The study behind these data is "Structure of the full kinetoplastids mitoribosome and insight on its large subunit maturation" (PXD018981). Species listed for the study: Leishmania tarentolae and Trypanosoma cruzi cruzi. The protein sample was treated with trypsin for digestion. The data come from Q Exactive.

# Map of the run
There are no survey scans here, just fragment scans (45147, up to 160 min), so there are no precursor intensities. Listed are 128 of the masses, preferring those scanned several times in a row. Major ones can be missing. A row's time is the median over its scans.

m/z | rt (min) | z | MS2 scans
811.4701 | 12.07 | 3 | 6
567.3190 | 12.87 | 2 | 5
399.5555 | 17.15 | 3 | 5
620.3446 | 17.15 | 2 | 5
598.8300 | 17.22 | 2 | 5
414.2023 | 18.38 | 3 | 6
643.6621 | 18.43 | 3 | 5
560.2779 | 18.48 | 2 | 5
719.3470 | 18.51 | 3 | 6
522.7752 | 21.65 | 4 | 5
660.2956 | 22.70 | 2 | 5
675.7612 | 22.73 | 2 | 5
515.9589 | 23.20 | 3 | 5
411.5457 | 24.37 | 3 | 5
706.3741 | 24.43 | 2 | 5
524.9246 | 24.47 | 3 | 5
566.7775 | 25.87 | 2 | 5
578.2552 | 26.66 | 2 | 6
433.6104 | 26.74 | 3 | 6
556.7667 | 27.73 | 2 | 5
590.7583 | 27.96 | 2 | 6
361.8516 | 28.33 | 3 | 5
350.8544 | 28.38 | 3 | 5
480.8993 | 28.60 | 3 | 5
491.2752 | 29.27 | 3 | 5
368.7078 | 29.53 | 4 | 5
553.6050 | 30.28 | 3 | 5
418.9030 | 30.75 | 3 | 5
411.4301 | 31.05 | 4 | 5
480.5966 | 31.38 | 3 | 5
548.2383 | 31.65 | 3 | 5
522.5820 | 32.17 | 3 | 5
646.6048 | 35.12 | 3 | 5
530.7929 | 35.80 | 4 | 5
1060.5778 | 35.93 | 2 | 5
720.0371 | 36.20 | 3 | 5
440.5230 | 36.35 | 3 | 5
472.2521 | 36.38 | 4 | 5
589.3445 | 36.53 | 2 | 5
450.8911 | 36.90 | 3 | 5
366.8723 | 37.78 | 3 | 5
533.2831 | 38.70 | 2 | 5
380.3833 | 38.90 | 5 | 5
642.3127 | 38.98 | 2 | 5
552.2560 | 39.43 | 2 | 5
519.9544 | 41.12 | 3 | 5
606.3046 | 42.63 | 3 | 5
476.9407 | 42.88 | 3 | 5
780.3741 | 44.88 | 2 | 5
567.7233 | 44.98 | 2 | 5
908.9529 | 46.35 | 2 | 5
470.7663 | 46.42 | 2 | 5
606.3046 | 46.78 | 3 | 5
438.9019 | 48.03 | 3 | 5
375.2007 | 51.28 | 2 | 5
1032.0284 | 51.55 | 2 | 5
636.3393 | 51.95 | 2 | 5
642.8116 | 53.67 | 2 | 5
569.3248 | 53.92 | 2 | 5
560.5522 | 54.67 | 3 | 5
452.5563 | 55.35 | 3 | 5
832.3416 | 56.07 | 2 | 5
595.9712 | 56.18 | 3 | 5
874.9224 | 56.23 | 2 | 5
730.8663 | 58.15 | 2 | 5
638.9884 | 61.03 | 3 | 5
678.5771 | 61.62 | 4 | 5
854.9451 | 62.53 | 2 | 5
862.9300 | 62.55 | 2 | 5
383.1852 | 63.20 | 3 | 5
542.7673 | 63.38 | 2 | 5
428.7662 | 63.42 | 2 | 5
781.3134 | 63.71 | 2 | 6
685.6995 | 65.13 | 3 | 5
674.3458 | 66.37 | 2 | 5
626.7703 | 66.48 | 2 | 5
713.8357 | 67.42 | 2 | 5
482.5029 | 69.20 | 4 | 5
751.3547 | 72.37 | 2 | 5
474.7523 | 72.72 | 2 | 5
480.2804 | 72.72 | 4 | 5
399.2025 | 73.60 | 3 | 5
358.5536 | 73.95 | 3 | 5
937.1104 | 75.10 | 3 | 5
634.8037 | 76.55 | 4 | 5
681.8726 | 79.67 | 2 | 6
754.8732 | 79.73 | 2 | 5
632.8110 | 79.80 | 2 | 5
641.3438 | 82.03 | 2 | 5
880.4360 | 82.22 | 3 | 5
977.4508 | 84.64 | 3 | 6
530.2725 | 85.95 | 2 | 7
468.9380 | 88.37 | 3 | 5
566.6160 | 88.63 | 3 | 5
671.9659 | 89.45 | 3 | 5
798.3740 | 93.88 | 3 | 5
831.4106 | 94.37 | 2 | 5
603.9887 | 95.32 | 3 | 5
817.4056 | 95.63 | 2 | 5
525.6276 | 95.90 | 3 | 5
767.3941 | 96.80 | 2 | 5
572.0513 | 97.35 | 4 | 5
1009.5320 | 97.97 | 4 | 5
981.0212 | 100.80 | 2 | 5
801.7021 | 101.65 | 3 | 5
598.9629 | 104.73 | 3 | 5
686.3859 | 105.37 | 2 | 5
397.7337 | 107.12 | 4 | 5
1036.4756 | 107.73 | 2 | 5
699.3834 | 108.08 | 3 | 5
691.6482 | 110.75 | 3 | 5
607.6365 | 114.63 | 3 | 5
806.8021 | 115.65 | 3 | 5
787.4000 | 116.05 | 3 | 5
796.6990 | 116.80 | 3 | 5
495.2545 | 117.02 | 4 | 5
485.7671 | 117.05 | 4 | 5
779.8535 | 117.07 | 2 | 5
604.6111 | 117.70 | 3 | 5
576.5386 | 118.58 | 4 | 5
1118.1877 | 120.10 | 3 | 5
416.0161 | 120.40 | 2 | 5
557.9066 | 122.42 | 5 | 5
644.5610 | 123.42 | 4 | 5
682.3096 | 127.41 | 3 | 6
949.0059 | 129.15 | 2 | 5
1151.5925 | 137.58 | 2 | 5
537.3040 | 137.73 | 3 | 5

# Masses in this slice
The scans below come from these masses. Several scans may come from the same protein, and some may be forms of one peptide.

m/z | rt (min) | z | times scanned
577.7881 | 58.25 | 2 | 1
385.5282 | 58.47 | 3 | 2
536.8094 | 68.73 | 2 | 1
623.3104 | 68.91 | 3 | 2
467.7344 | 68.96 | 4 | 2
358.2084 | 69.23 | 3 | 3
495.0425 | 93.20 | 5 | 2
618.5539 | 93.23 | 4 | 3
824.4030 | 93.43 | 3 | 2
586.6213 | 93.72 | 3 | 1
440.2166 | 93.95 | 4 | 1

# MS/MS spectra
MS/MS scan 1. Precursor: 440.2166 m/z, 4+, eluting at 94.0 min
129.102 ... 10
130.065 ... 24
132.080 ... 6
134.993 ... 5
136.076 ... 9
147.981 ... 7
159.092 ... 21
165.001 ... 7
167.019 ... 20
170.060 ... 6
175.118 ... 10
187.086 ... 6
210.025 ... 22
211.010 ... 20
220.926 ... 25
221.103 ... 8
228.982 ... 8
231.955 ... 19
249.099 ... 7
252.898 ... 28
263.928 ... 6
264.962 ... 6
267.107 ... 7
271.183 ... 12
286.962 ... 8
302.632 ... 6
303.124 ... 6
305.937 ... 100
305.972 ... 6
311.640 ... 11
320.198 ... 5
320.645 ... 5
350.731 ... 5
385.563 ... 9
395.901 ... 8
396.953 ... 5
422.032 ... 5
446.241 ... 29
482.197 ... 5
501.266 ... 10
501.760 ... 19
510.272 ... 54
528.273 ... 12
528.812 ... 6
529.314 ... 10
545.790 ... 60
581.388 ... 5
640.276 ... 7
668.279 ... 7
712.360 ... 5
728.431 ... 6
Annotated peaks: 545.790 [y9^2], 510.272 [y8^2], 446.241 [y7^2], 159.092 [immonium W], 501.760 [y8-NH3^2], 501.266 [y8-H2O^2], 175.118 [y1], 267.107 [b2], 249.099 [b2-H2O], 668.279 [b6], 482.197 [b5]
Proposed peptides: {"EHGTGWAQLRNEFGR": "90%"}

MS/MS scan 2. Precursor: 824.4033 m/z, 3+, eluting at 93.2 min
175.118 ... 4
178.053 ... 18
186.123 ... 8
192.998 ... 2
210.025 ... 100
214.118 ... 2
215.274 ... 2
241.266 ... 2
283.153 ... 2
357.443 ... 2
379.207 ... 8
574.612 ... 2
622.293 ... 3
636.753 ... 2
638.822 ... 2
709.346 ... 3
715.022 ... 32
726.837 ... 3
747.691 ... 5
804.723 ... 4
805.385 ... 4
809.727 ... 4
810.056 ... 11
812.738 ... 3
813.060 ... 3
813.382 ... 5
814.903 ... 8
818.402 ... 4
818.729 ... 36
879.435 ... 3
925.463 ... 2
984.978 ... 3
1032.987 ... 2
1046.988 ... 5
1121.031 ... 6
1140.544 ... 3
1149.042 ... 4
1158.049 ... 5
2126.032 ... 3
Annotated peaks: 818.729 [precursor-NH3^3], 715.022 [y19^3], 379.207 [y3], 186.123 [a2], 814.903 [y14^2], 1121.031 [y20-NH3^2], 1046.988 [b19^2], 818.402 [precursor-H2O^3], 175.118 [y1], 1149.042 [b21^2], 622.293 [y5], 709.346 [y12-NH3^2], 2126.032 [y19-NH3], 879.435 [y15^2], 726.837 [b14^2], 925.463 [b17^2], 214.118 [b2], 638.822 [y10^2]
Proposed peptides: {"NVDSAAREHGTGWAQLRNEFGR": "90%"}

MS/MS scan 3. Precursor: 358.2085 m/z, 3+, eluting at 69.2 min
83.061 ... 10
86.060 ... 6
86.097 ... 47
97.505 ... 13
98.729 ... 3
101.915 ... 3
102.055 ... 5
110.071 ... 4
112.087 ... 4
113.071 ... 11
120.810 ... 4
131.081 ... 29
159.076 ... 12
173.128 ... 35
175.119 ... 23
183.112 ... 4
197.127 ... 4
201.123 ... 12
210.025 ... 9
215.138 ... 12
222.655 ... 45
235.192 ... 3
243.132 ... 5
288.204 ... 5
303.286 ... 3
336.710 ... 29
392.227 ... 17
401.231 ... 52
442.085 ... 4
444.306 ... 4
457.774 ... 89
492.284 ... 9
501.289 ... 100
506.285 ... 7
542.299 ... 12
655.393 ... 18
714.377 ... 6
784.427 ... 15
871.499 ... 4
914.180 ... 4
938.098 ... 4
Annotated peaks: 501.289 [y8^2], 457.774 [y7^2], 401.231 [y6^2], 86.097 [immonium L/I], 222.655 [y3^2], 173.128 [internal-SL-CO], 131.081 [a2], 336.710 [y5^2], 175.119 [y1], 655.393 [y5-NH3], 392.227 [y6-H2O^2], 784.427 [y6-NH3], 159.076 [b2], 215.138 [internal-LE-CO], 201.123 [internal-SL], 542.299 [y4-NH3], 492.284 [y8-H2O^2], 102.055 [immonium E], 288.204 [y2], 243.132 [internal-LE], 112.087 [immonium R-NH3], 183.112 [internal-SL-H2O], 444.306 [y3]
Proposed peptides: {"ASLELDRIR": "99%"}

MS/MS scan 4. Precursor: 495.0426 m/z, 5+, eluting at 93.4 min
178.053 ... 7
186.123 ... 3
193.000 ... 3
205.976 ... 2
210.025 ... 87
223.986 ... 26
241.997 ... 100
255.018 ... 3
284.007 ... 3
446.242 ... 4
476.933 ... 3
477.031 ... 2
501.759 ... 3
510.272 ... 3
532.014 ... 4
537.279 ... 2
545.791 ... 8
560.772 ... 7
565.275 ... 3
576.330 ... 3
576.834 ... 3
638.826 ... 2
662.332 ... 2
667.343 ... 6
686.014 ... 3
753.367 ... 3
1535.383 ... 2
Relative to scan 1, this peptide measures about 713.34 Da heavier. Recurring here: scan 1's y7^2, y8^2 and y9^2.
Annotated peaks: 545.791 [y9^2], 667.343 [y11^2], 446.242 [y7^2], 510.272 [y8^2], 501.759 [y8-NH3^2], 686.014 [y18^3], 565.275 [b16^3], 186.123 [a2], 753.367 [y20^3], 638.826 [y10^2], 662.332 [y17^3], 537.279 [y9-NH3^2]
Proposed peptides: {"NVDSAAREHGTGWAQLRNEFGR": "90%"}

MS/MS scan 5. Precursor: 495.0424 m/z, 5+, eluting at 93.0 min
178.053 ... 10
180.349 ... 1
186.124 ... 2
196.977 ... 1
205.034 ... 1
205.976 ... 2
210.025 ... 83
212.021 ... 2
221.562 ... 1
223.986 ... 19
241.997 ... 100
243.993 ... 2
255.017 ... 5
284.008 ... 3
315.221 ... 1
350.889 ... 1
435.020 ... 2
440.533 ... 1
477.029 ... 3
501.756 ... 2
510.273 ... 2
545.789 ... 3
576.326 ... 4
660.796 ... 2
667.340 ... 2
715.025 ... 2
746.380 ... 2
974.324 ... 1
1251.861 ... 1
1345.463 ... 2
The same precursor as scan 4 and at about the same time. Shared peaks include that scan's y8^2, y9^2 and y11^2.
Annotated peaks: 545.789 [y9^2], 186.124 [a2], 510.273 [y8^2], 746.380 [y13^2], 715.025 [y19^3], 501.756 [y8-NH3^2], 667.340 [y11^2]
Proposed peptides: {"NVDSAAREHGTGWAQLRNEFGR": "60%"}

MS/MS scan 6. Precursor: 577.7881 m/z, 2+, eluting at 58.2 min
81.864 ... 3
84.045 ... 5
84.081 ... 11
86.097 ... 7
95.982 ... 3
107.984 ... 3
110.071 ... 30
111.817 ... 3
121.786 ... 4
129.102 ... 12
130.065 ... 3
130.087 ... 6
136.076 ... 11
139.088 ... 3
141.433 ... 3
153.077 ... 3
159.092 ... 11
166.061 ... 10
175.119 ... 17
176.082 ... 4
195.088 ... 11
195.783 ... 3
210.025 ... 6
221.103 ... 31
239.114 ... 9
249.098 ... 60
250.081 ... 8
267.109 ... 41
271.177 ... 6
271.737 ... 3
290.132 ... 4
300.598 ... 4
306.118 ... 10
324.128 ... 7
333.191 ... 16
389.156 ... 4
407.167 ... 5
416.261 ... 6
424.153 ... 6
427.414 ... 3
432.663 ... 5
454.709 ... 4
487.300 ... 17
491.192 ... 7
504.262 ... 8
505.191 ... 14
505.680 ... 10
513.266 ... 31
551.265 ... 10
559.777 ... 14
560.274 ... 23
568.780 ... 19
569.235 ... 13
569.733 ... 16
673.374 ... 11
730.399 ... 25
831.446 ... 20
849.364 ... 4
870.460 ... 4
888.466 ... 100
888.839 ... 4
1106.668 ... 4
Annotated peaks: 888.466 [y8], 249.098 [b2-H2O], 267.109 [b2], 513.266 [y9^2], 110.071 [immonium H], 730.399 [y6], 831.446 [y7], 568.780 [precursor-H2O^2], 175.119 [y1], 487.300 [y4], 195.088 [internal-HG], 673.374 [y5], 159.092 [immonium W], 306.118 [b3-H2O], 239.114 [a2], 504.262 [y9-H2O^2], 324.128 [b3], 86.097 [immonium L/I], 271.177 [y2-NH3], 416.261 [y3], 84.045 [immonium E-H2O], 407.167 [b4-H2O], 849.364 [b8-H2O], 870.460 [y8-H2O]
Proposed peptides: {"EHGTGWAQLR": "99%"}

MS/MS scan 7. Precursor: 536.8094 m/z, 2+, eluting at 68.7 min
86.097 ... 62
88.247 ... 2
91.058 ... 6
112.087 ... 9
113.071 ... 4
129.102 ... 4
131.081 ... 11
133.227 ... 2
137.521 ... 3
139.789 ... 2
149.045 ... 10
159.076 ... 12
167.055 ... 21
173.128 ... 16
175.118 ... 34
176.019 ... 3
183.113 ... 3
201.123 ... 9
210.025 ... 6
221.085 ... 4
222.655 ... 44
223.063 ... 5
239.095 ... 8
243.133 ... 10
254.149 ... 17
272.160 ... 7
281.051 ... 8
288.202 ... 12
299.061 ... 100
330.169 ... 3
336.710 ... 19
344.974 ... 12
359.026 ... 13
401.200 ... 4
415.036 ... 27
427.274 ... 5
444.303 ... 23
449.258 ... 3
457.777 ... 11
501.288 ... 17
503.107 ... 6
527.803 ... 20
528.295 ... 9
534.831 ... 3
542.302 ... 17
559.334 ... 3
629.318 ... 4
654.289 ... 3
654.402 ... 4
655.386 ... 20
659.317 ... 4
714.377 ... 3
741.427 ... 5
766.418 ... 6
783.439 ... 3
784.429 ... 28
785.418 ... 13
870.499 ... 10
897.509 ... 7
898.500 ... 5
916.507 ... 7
The same neutral mass as scan 3, at another charge. The peaks in common include that scan's b2, y1, y2, y3, y5^2, y7^2 and y8^2.
Annotated peaks: 86.097 [immonium L/I], 175.118 [y1], 784.429 [y6-NH3], 444.303 [y3], 527.803 [precursor-H2O^2], 655.386 [y5-NH3], 336.710 [y5^2], 501.288 [y8^2], 542.302 [y4-NH3], 254.149 [b3-H2O], 173.128 [internal-SL-CO], 785.418 [b7], 159.076 [b2], 288.202 [y2], 131.081 [a2], 457.777 [y7^2], 243.133 [internal-LE], 870.499 [a8], 528.295 [precursor-NH3^2], 201.123 [internal-SL], 112.087 [immonium R-NH3], 897.509 [y7-NH3], 272.160 [b3], 898.500 [b8], 427.274 [y3-NH3], 629.318 [b6], 401.200 [b4], 654.402 [y5-H2O], 559.334 [y4], 783.439 [y6-H2O], 183.113 [internal-SL-H2O], 449.258 [y7-NH3^2]
Proposed peptides: {"ASLELDRIR": "99%"}

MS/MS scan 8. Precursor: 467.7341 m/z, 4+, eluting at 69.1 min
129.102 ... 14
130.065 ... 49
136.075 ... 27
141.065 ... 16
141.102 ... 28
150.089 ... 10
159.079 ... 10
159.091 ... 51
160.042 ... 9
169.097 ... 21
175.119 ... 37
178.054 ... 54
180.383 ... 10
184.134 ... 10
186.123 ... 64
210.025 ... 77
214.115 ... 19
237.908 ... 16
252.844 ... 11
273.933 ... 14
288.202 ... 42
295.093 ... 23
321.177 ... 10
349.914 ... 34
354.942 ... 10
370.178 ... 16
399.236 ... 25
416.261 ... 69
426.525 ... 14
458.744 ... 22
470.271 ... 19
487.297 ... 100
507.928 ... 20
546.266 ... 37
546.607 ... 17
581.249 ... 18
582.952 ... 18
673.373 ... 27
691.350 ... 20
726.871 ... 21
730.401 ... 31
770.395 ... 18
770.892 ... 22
Relative to scan 6, the neutral mass is about 713.35 Da heavier. Shared peaks include that scan's y1, y3, y4, y5 and y6.
Annotated peaks: 487.297 [y4], 416.261 [y3], 186.123 [a2], 159.091 [immonium W], 288.202 [y2], 175.119 [y1], 730.401 [y6], 673.373 [y5], 399.236 [y3-NH3], 770.892 [y14^2 iso1], 726.871 [y13^2], 691.350 [y12^2], 470.271 [y4-NH3], 214.115 [b2], 770.395 [y14^2]
Proposed peptides: {"NVDSAAREHGTGWAQLR": "99%"}

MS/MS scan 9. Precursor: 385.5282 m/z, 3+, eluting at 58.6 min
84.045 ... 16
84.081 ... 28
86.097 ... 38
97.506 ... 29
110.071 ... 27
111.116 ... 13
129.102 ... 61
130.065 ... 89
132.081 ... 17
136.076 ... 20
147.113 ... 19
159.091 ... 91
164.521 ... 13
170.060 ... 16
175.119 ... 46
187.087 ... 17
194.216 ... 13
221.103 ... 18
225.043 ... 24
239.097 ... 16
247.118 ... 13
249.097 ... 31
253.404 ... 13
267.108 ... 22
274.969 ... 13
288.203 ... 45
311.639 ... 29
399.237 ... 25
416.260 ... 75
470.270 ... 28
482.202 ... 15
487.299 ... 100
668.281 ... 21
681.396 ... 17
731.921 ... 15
The same neutral mass as scan 6, at another charge and at about the same time. Recurring here: that scan's b2, y1, y3 and y4.
Annotated peaks: 487.299 [y4], 159.091 [immonium W], 416.260 [y3], 175.119 [y1], 288.203 [y2], 86.097 [immonium L/I], 249.097 [b2-H2O], 470.270 [y4-NH3], 110.071 [immonium H], 399.237 [y3-NH3], 267.108 [b2], 668.281 [b6], 84.045 [immonium E-H2O], 482.202 [b5]
Proposed peptides: {"EHGTGWAQLR": "99%"}

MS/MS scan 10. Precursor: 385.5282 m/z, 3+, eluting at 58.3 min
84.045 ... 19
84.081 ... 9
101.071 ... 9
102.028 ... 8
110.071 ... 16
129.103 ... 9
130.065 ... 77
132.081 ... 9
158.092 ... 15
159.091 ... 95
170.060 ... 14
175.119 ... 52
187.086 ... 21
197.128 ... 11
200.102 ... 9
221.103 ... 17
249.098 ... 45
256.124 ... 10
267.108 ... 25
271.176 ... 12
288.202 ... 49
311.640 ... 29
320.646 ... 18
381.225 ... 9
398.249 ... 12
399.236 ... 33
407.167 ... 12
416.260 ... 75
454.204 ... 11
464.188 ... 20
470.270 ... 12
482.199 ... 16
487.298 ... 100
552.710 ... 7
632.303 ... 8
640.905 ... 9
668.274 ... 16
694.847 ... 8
Same precursor as scan 9 and at about the same time. The peaks in common include that scan's b2, b5, b6, y1, y2, y3 and y4.
Annotated peaks: 487.298 [y4], 159.091 [immonium W], 416.260 [y3], 175.119 [y1], 288.202 [y2], 249.098 [b2-H2O], 399.236 [y3-NH3], 267.108 [b2], 464.188 [b5-H2O], 84.045 [immonium E-H2O], 110.071 [immonium H], 482.199 [b5], 668.274 [b6], 158.092 [y1-NH3], 271.176 [y2-NH3], 398.249 [y3-H2O], 407.167 [b4-H2O], 470.270 [y4-NH3], 454.204 [a5], 101.071 [immonium Q], 200.102 [internal-AQ]
Proposed peptides: {"EHGTGWAQLR": "99%"}

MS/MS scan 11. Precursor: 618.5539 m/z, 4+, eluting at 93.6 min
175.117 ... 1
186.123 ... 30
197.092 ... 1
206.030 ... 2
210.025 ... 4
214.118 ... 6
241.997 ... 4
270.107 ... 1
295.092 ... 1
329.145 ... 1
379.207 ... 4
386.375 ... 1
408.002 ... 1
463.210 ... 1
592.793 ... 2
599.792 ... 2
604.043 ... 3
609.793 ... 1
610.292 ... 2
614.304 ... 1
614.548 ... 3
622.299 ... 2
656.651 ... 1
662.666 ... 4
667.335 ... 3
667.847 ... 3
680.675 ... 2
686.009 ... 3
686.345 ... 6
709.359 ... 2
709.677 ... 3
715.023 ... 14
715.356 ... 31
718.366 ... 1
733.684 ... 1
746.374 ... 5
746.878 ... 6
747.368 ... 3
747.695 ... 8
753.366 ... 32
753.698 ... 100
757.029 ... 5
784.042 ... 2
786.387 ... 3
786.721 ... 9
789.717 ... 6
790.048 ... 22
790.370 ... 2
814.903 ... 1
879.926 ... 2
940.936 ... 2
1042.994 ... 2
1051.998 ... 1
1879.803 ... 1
Same neutral mass as scan 2, in a different charge state and at about the same time. Recurring here: that scan's b2, y1, y3, y5, y14^2 and y19^3.
Annotated peaks: 753.366 [y20^3], 715.356 [y19^3 iso1], 186.123 [a2], 715.023 [y19^3], 746.878 [y13^2 iso1], 686.345 [y18^3 iso1], 214.118 [b2], 746.374 [y13^2], 379.207 [y3], 686.009 [y18^3], 667.335 [y11^2], 747.368 [b20^3], 786.387 [y21^3], 622.299 [y5], 709.359 [y12-NH3^2], 814.903 [y14^2], 614.304 [precursor-NH3^4], 329.145 [b3], 197.092 [b2-NH3], 175.117 [y1]
Proposed peptides: {"NVDSAAREHGTGWAQLRNEFGR": "99%"}

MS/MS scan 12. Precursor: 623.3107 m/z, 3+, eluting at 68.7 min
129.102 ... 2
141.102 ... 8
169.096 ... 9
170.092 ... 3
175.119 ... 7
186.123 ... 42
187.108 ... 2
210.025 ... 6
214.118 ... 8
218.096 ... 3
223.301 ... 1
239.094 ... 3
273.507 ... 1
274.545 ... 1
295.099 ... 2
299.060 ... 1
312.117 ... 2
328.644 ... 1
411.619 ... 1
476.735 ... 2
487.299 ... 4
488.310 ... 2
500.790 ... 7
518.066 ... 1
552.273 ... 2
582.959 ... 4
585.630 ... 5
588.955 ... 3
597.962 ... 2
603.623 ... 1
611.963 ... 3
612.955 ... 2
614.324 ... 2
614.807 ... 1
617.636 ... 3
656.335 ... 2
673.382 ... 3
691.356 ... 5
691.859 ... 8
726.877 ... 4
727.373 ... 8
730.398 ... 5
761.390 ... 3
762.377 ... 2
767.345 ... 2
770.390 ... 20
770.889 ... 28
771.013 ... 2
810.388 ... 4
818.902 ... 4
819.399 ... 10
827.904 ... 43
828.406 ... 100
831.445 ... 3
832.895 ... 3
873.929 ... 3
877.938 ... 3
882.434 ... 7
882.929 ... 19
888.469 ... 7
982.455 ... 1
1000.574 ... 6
The same neutral mass as scan 8, at another charge and at about the same time. Recurring here: scan 8's b2, y1, y4, y5, y6, y12^2, y13^2 and y14^2.
Annotated peaks: 827.904 [y15^2], 186.123 [a2], 770.889 [y14^2 iso1], 770.390 [y14^2], 819.399 [y15-NH3^2], 214.118 [b2], 691.859 [y12^2 iso1], 888.469 [y8], 175.119 [y1], 730.398 [y6], 691.356 [y12^2], 726.877 [y13^2], 818.902 [y15-H2O^2], 487.299 [y4], 673.382 [y5], 831.445 [y7], 761.390 [y14-H2O^2], 617.636 [precursor-NH3^3], 552.273 [y15^3], 312.117 [b3-NH3]
Proposed peptides: {"NVDSAAREHGTGWAQLR": "99%"}

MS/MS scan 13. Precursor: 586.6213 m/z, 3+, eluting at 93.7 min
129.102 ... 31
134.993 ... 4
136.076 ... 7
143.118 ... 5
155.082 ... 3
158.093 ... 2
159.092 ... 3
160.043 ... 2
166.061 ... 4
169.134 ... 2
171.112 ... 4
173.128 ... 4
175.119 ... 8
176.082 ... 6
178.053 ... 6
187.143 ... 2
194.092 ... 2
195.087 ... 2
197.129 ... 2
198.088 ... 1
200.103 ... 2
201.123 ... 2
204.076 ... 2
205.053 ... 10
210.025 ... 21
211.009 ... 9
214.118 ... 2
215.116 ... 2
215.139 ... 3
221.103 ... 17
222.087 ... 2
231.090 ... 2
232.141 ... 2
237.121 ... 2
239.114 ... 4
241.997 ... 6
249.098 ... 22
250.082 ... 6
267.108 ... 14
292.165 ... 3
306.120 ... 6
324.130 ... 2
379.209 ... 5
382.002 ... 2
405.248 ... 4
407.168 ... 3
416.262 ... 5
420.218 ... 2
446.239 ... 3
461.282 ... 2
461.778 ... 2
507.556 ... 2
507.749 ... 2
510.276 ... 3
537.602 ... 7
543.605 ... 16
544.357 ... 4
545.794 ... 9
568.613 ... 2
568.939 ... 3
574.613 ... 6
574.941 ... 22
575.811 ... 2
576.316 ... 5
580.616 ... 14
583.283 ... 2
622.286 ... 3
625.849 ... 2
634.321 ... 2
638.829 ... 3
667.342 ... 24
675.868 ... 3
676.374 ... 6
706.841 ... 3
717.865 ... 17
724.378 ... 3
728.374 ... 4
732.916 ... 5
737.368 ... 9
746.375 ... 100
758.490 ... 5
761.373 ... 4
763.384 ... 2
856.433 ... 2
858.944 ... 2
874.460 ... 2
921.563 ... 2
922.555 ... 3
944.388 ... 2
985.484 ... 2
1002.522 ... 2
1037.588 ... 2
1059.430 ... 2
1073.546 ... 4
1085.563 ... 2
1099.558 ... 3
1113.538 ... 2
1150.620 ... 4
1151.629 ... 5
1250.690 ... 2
The same neutral mass as scan 1, in a different charge state and at about the same time. The peaks in common include scan 1's b2, y1, y7^2, y8^2 and y9^2.
Annotated peaks: 746.375 [y13^2], 667.342 [y11^2], 249.098 [b2-H2O], 717.865 [y12^2], 543.605 [y14^3], 267.108 [b2], 580.616 [precursor-H2O^3], 737.368 [y13-H2O^2], 545.794 [y9^2], 175.119 [y1], 306.120 [b3-H2O], 379.209 [y3], 1073.546 [y9-NH3], 761.373 [y6-NH3], 239.114 [a2], 622.286 [y5], 159.092 [immonium W], 638.829 [y10^2], 510.276 [y8^2], 446.239 [y7^2], 407.168 [b4-H2O], 200.103 [internal-AQ], 195.087 [internal-HG], 232.141 [y2], 1002.522 [y8-NH3], 158.093 [y1-NH3], 874.460 [y7-NH3], 215.116 [y2-NH3], 324.130 [b3]
Proposed peptides: {"EHGTGWAQLRNEFGR": "99%"}
Another precursor seems to contribute: YKITVNDYTIKAVAR, charge 3, m/z 585.67; its peaks: 292.165 [b2], 405.248 [b3], 416.262 [y4], 544.357 [y5], 758.490 [y7], 1150.620 [y10]

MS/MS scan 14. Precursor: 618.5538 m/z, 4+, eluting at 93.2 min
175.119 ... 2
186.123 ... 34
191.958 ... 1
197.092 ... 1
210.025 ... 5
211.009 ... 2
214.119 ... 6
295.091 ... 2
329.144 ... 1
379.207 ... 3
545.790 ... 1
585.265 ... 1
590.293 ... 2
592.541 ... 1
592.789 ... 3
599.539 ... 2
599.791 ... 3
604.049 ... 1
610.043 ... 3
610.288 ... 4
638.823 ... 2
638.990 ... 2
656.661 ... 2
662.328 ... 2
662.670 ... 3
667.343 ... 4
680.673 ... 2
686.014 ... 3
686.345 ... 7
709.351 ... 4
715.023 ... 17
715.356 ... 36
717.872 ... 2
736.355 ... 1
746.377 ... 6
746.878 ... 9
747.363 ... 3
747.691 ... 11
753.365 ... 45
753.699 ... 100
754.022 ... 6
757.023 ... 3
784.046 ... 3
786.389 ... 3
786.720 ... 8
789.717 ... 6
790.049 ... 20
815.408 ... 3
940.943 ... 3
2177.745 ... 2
Same precursor as scan 11 and at about the same time. Shared peaks include that scan's y1, y3, y11^2, y13^2, y18^3, y19^3, y20^3 and y21^3.
Annotated peaks: 753.699 [y20^3 iso1], 753.365 [y20^3], 715.356 [y19^3 iso1], 186.123 [a2], 715.023 [y19^3], 746.878 [y13^2 iso1], 786.720 [y21^3 iso1], 746.377 [y13^2], 214.119 [b2], 709.351 [y12-NH3^2], 667.343 [y11^2], 786.389 [y21^3], 747.363 [b20^3], 379.207 [y3], 686.014 [y18^3], 717.872 [y12^2], 175.119 [y1], 638.823 [y10^2], 662.328 [y17^3], 329.144 [b3], 197.092 [b2-NH3], 545.790 [y9^2]
Proposed peptides: {"NVDSAAREHGTGWAQLRNEFGR": "99%"}

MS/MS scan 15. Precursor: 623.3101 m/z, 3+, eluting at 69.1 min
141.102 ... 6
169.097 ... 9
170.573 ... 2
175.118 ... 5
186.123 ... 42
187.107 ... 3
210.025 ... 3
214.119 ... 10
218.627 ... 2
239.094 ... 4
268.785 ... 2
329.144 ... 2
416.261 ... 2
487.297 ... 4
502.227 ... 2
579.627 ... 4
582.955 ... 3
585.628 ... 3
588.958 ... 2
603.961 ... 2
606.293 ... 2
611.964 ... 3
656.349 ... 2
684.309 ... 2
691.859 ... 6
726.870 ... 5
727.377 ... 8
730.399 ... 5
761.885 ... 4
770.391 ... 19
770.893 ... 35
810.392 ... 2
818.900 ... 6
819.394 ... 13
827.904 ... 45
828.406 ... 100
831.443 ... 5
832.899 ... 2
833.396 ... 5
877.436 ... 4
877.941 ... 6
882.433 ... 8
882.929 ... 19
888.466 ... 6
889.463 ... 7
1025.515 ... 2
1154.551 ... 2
The same neutral mass as scan 8, at another charge and at about the same time. The peaks in common include that scan's b2, y1, y3, y4, y6, y13^2 and y14^2.
Annotated peaks: 827.904 [y15^2], 186.123 [a2], 770.391 [y14^2], 819.394 [y15-NH3^2], 214.119 [b2], 727.377 [y13^2 iso1], 888.466 [y8], 818.900 [y15-H2O^2], 877.941 [y16^2 iso1], 730.399 [y6], 175.118 [y1], 726.870 [y13^2], 831.443 [y7], 487.297 [y4], 877.436 [y16^2], 656.349 [y5-NH3], 329.144 [b3], 1025.515 [y9], 416.261 [y3]
Proposed peptides: {"NVDSAAREHGTGWAQLR": "99%"}

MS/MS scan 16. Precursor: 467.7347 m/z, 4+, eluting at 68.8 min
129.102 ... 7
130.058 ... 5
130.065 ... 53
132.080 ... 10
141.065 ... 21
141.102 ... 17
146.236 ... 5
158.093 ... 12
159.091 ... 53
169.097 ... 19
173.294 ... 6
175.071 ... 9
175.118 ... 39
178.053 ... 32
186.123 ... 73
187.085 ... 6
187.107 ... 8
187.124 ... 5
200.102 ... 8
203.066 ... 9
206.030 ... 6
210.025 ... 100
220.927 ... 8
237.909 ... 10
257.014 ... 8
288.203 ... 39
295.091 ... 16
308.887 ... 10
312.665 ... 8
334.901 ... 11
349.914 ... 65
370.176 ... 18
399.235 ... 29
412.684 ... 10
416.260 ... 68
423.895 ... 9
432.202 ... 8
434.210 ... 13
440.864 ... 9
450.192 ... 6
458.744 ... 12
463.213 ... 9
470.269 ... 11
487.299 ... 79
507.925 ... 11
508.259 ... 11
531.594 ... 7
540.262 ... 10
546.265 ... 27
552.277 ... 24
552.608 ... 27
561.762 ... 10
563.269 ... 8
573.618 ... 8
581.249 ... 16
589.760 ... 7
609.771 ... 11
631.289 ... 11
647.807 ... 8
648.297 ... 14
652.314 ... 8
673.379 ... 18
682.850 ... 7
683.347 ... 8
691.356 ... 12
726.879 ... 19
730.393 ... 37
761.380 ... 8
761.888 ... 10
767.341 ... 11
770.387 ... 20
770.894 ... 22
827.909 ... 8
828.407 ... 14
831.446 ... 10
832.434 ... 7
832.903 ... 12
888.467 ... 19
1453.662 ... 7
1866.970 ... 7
The same neutral mass as scan 12, at another charge and at about the same time. The peaks in common include that scan's y6, y7, y8, y12^2, y13^2, y14^2, y15^2 and y15^3.
Annotated peaks: 487.299 [y4], 186.123 [a2], 416.260 [y3], 159.091 [immonium W], 288.203 [y2], 175.118 [y1], 730.393 [y6], 399.235 [y3-NH3], 552.608 [y15^3 iso1], 552.277 [y15^3], 770.894 [y14^2 iso1], 770.387 [y14^2], 726.879 [y13^2], 888.467 [y8], 673.379 [y5], 828.407 [y15^2 iso1], 691.356 [y12^2], 158.093 [y1-NH3], 470.269 [y4-NH3], 831.446 [y7], 761.888 [y14-NH3^2], 175.071 [internal-DS-CO], 203.066 [internal-DS], 827.909 [y15^2], 200.102 [internal-AQ], 683.347 [y12-NH3^2 iso1], 761.380 [y14-H2O^2], 682.850 [y12-NH3^2], 589.760 [b12-NH3^2]
Proposed peptides: {"NVDSAAREHGTGWAQLR": "99%"}

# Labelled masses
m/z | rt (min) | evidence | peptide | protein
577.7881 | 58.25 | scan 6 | EHGTGWAQLR | Uncharacterized protein (A0A2V2WQN1)
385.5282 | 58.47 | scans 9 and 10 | EHGTGWAQLR | Uncharacterized protein (A0A2V2WQN1)
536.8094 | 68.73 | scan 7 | ASLELDRIR | Uncharacterized protein (A0A2V2WQN1)
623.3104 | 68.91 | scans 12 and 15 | NVDSAAREHGTGWAQLR | Uncharacterized protein (A0A2V2WQN1)
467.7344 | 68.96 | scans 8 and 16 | NVDSAAREHGTGWAQLR | Uncharacterized protein (A0A2V2WQN1)
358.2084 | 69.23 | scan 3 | ASLELDRIR | Uncharacterized protein (A0A2V2WQN1)
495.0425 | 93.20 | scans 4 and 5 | NVDSAAREHGTGWAQLRNEFGR | Uncharacterized protein (A0A2V2WQN1)
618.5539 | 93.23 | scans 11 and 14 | NVDSAAREHGTGWAQLRNEFGR | Uncharacterized protein (A0A2V2WQN1)
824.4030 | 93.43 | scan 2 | NVDSAAREHGTGWAQLRNEFGR | Uncharacterized protein (A0A2V2WQN1)
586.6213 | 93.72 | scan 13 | EHGTGWAQLRNEFGR | Uncharacterized protein (A0A2V2WQN1)
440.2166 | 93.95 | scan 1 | EHGTGWAQLRNEFGR | Uncharacterized protein (A0A2V2WQN1)

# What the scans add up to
- Scans 1, 2, 3, 4, 6, 7, 8, 9, 10, 11, 12, 13, 14, 15 and 16: 5 peptides of Uncharacterized protein (C3747_85g226, A0A2V2WQN1, Trypanosoma cruzi). These scans cover residues 13-21 and 65-86 of its 194 residues. Scan 5 may belong here too.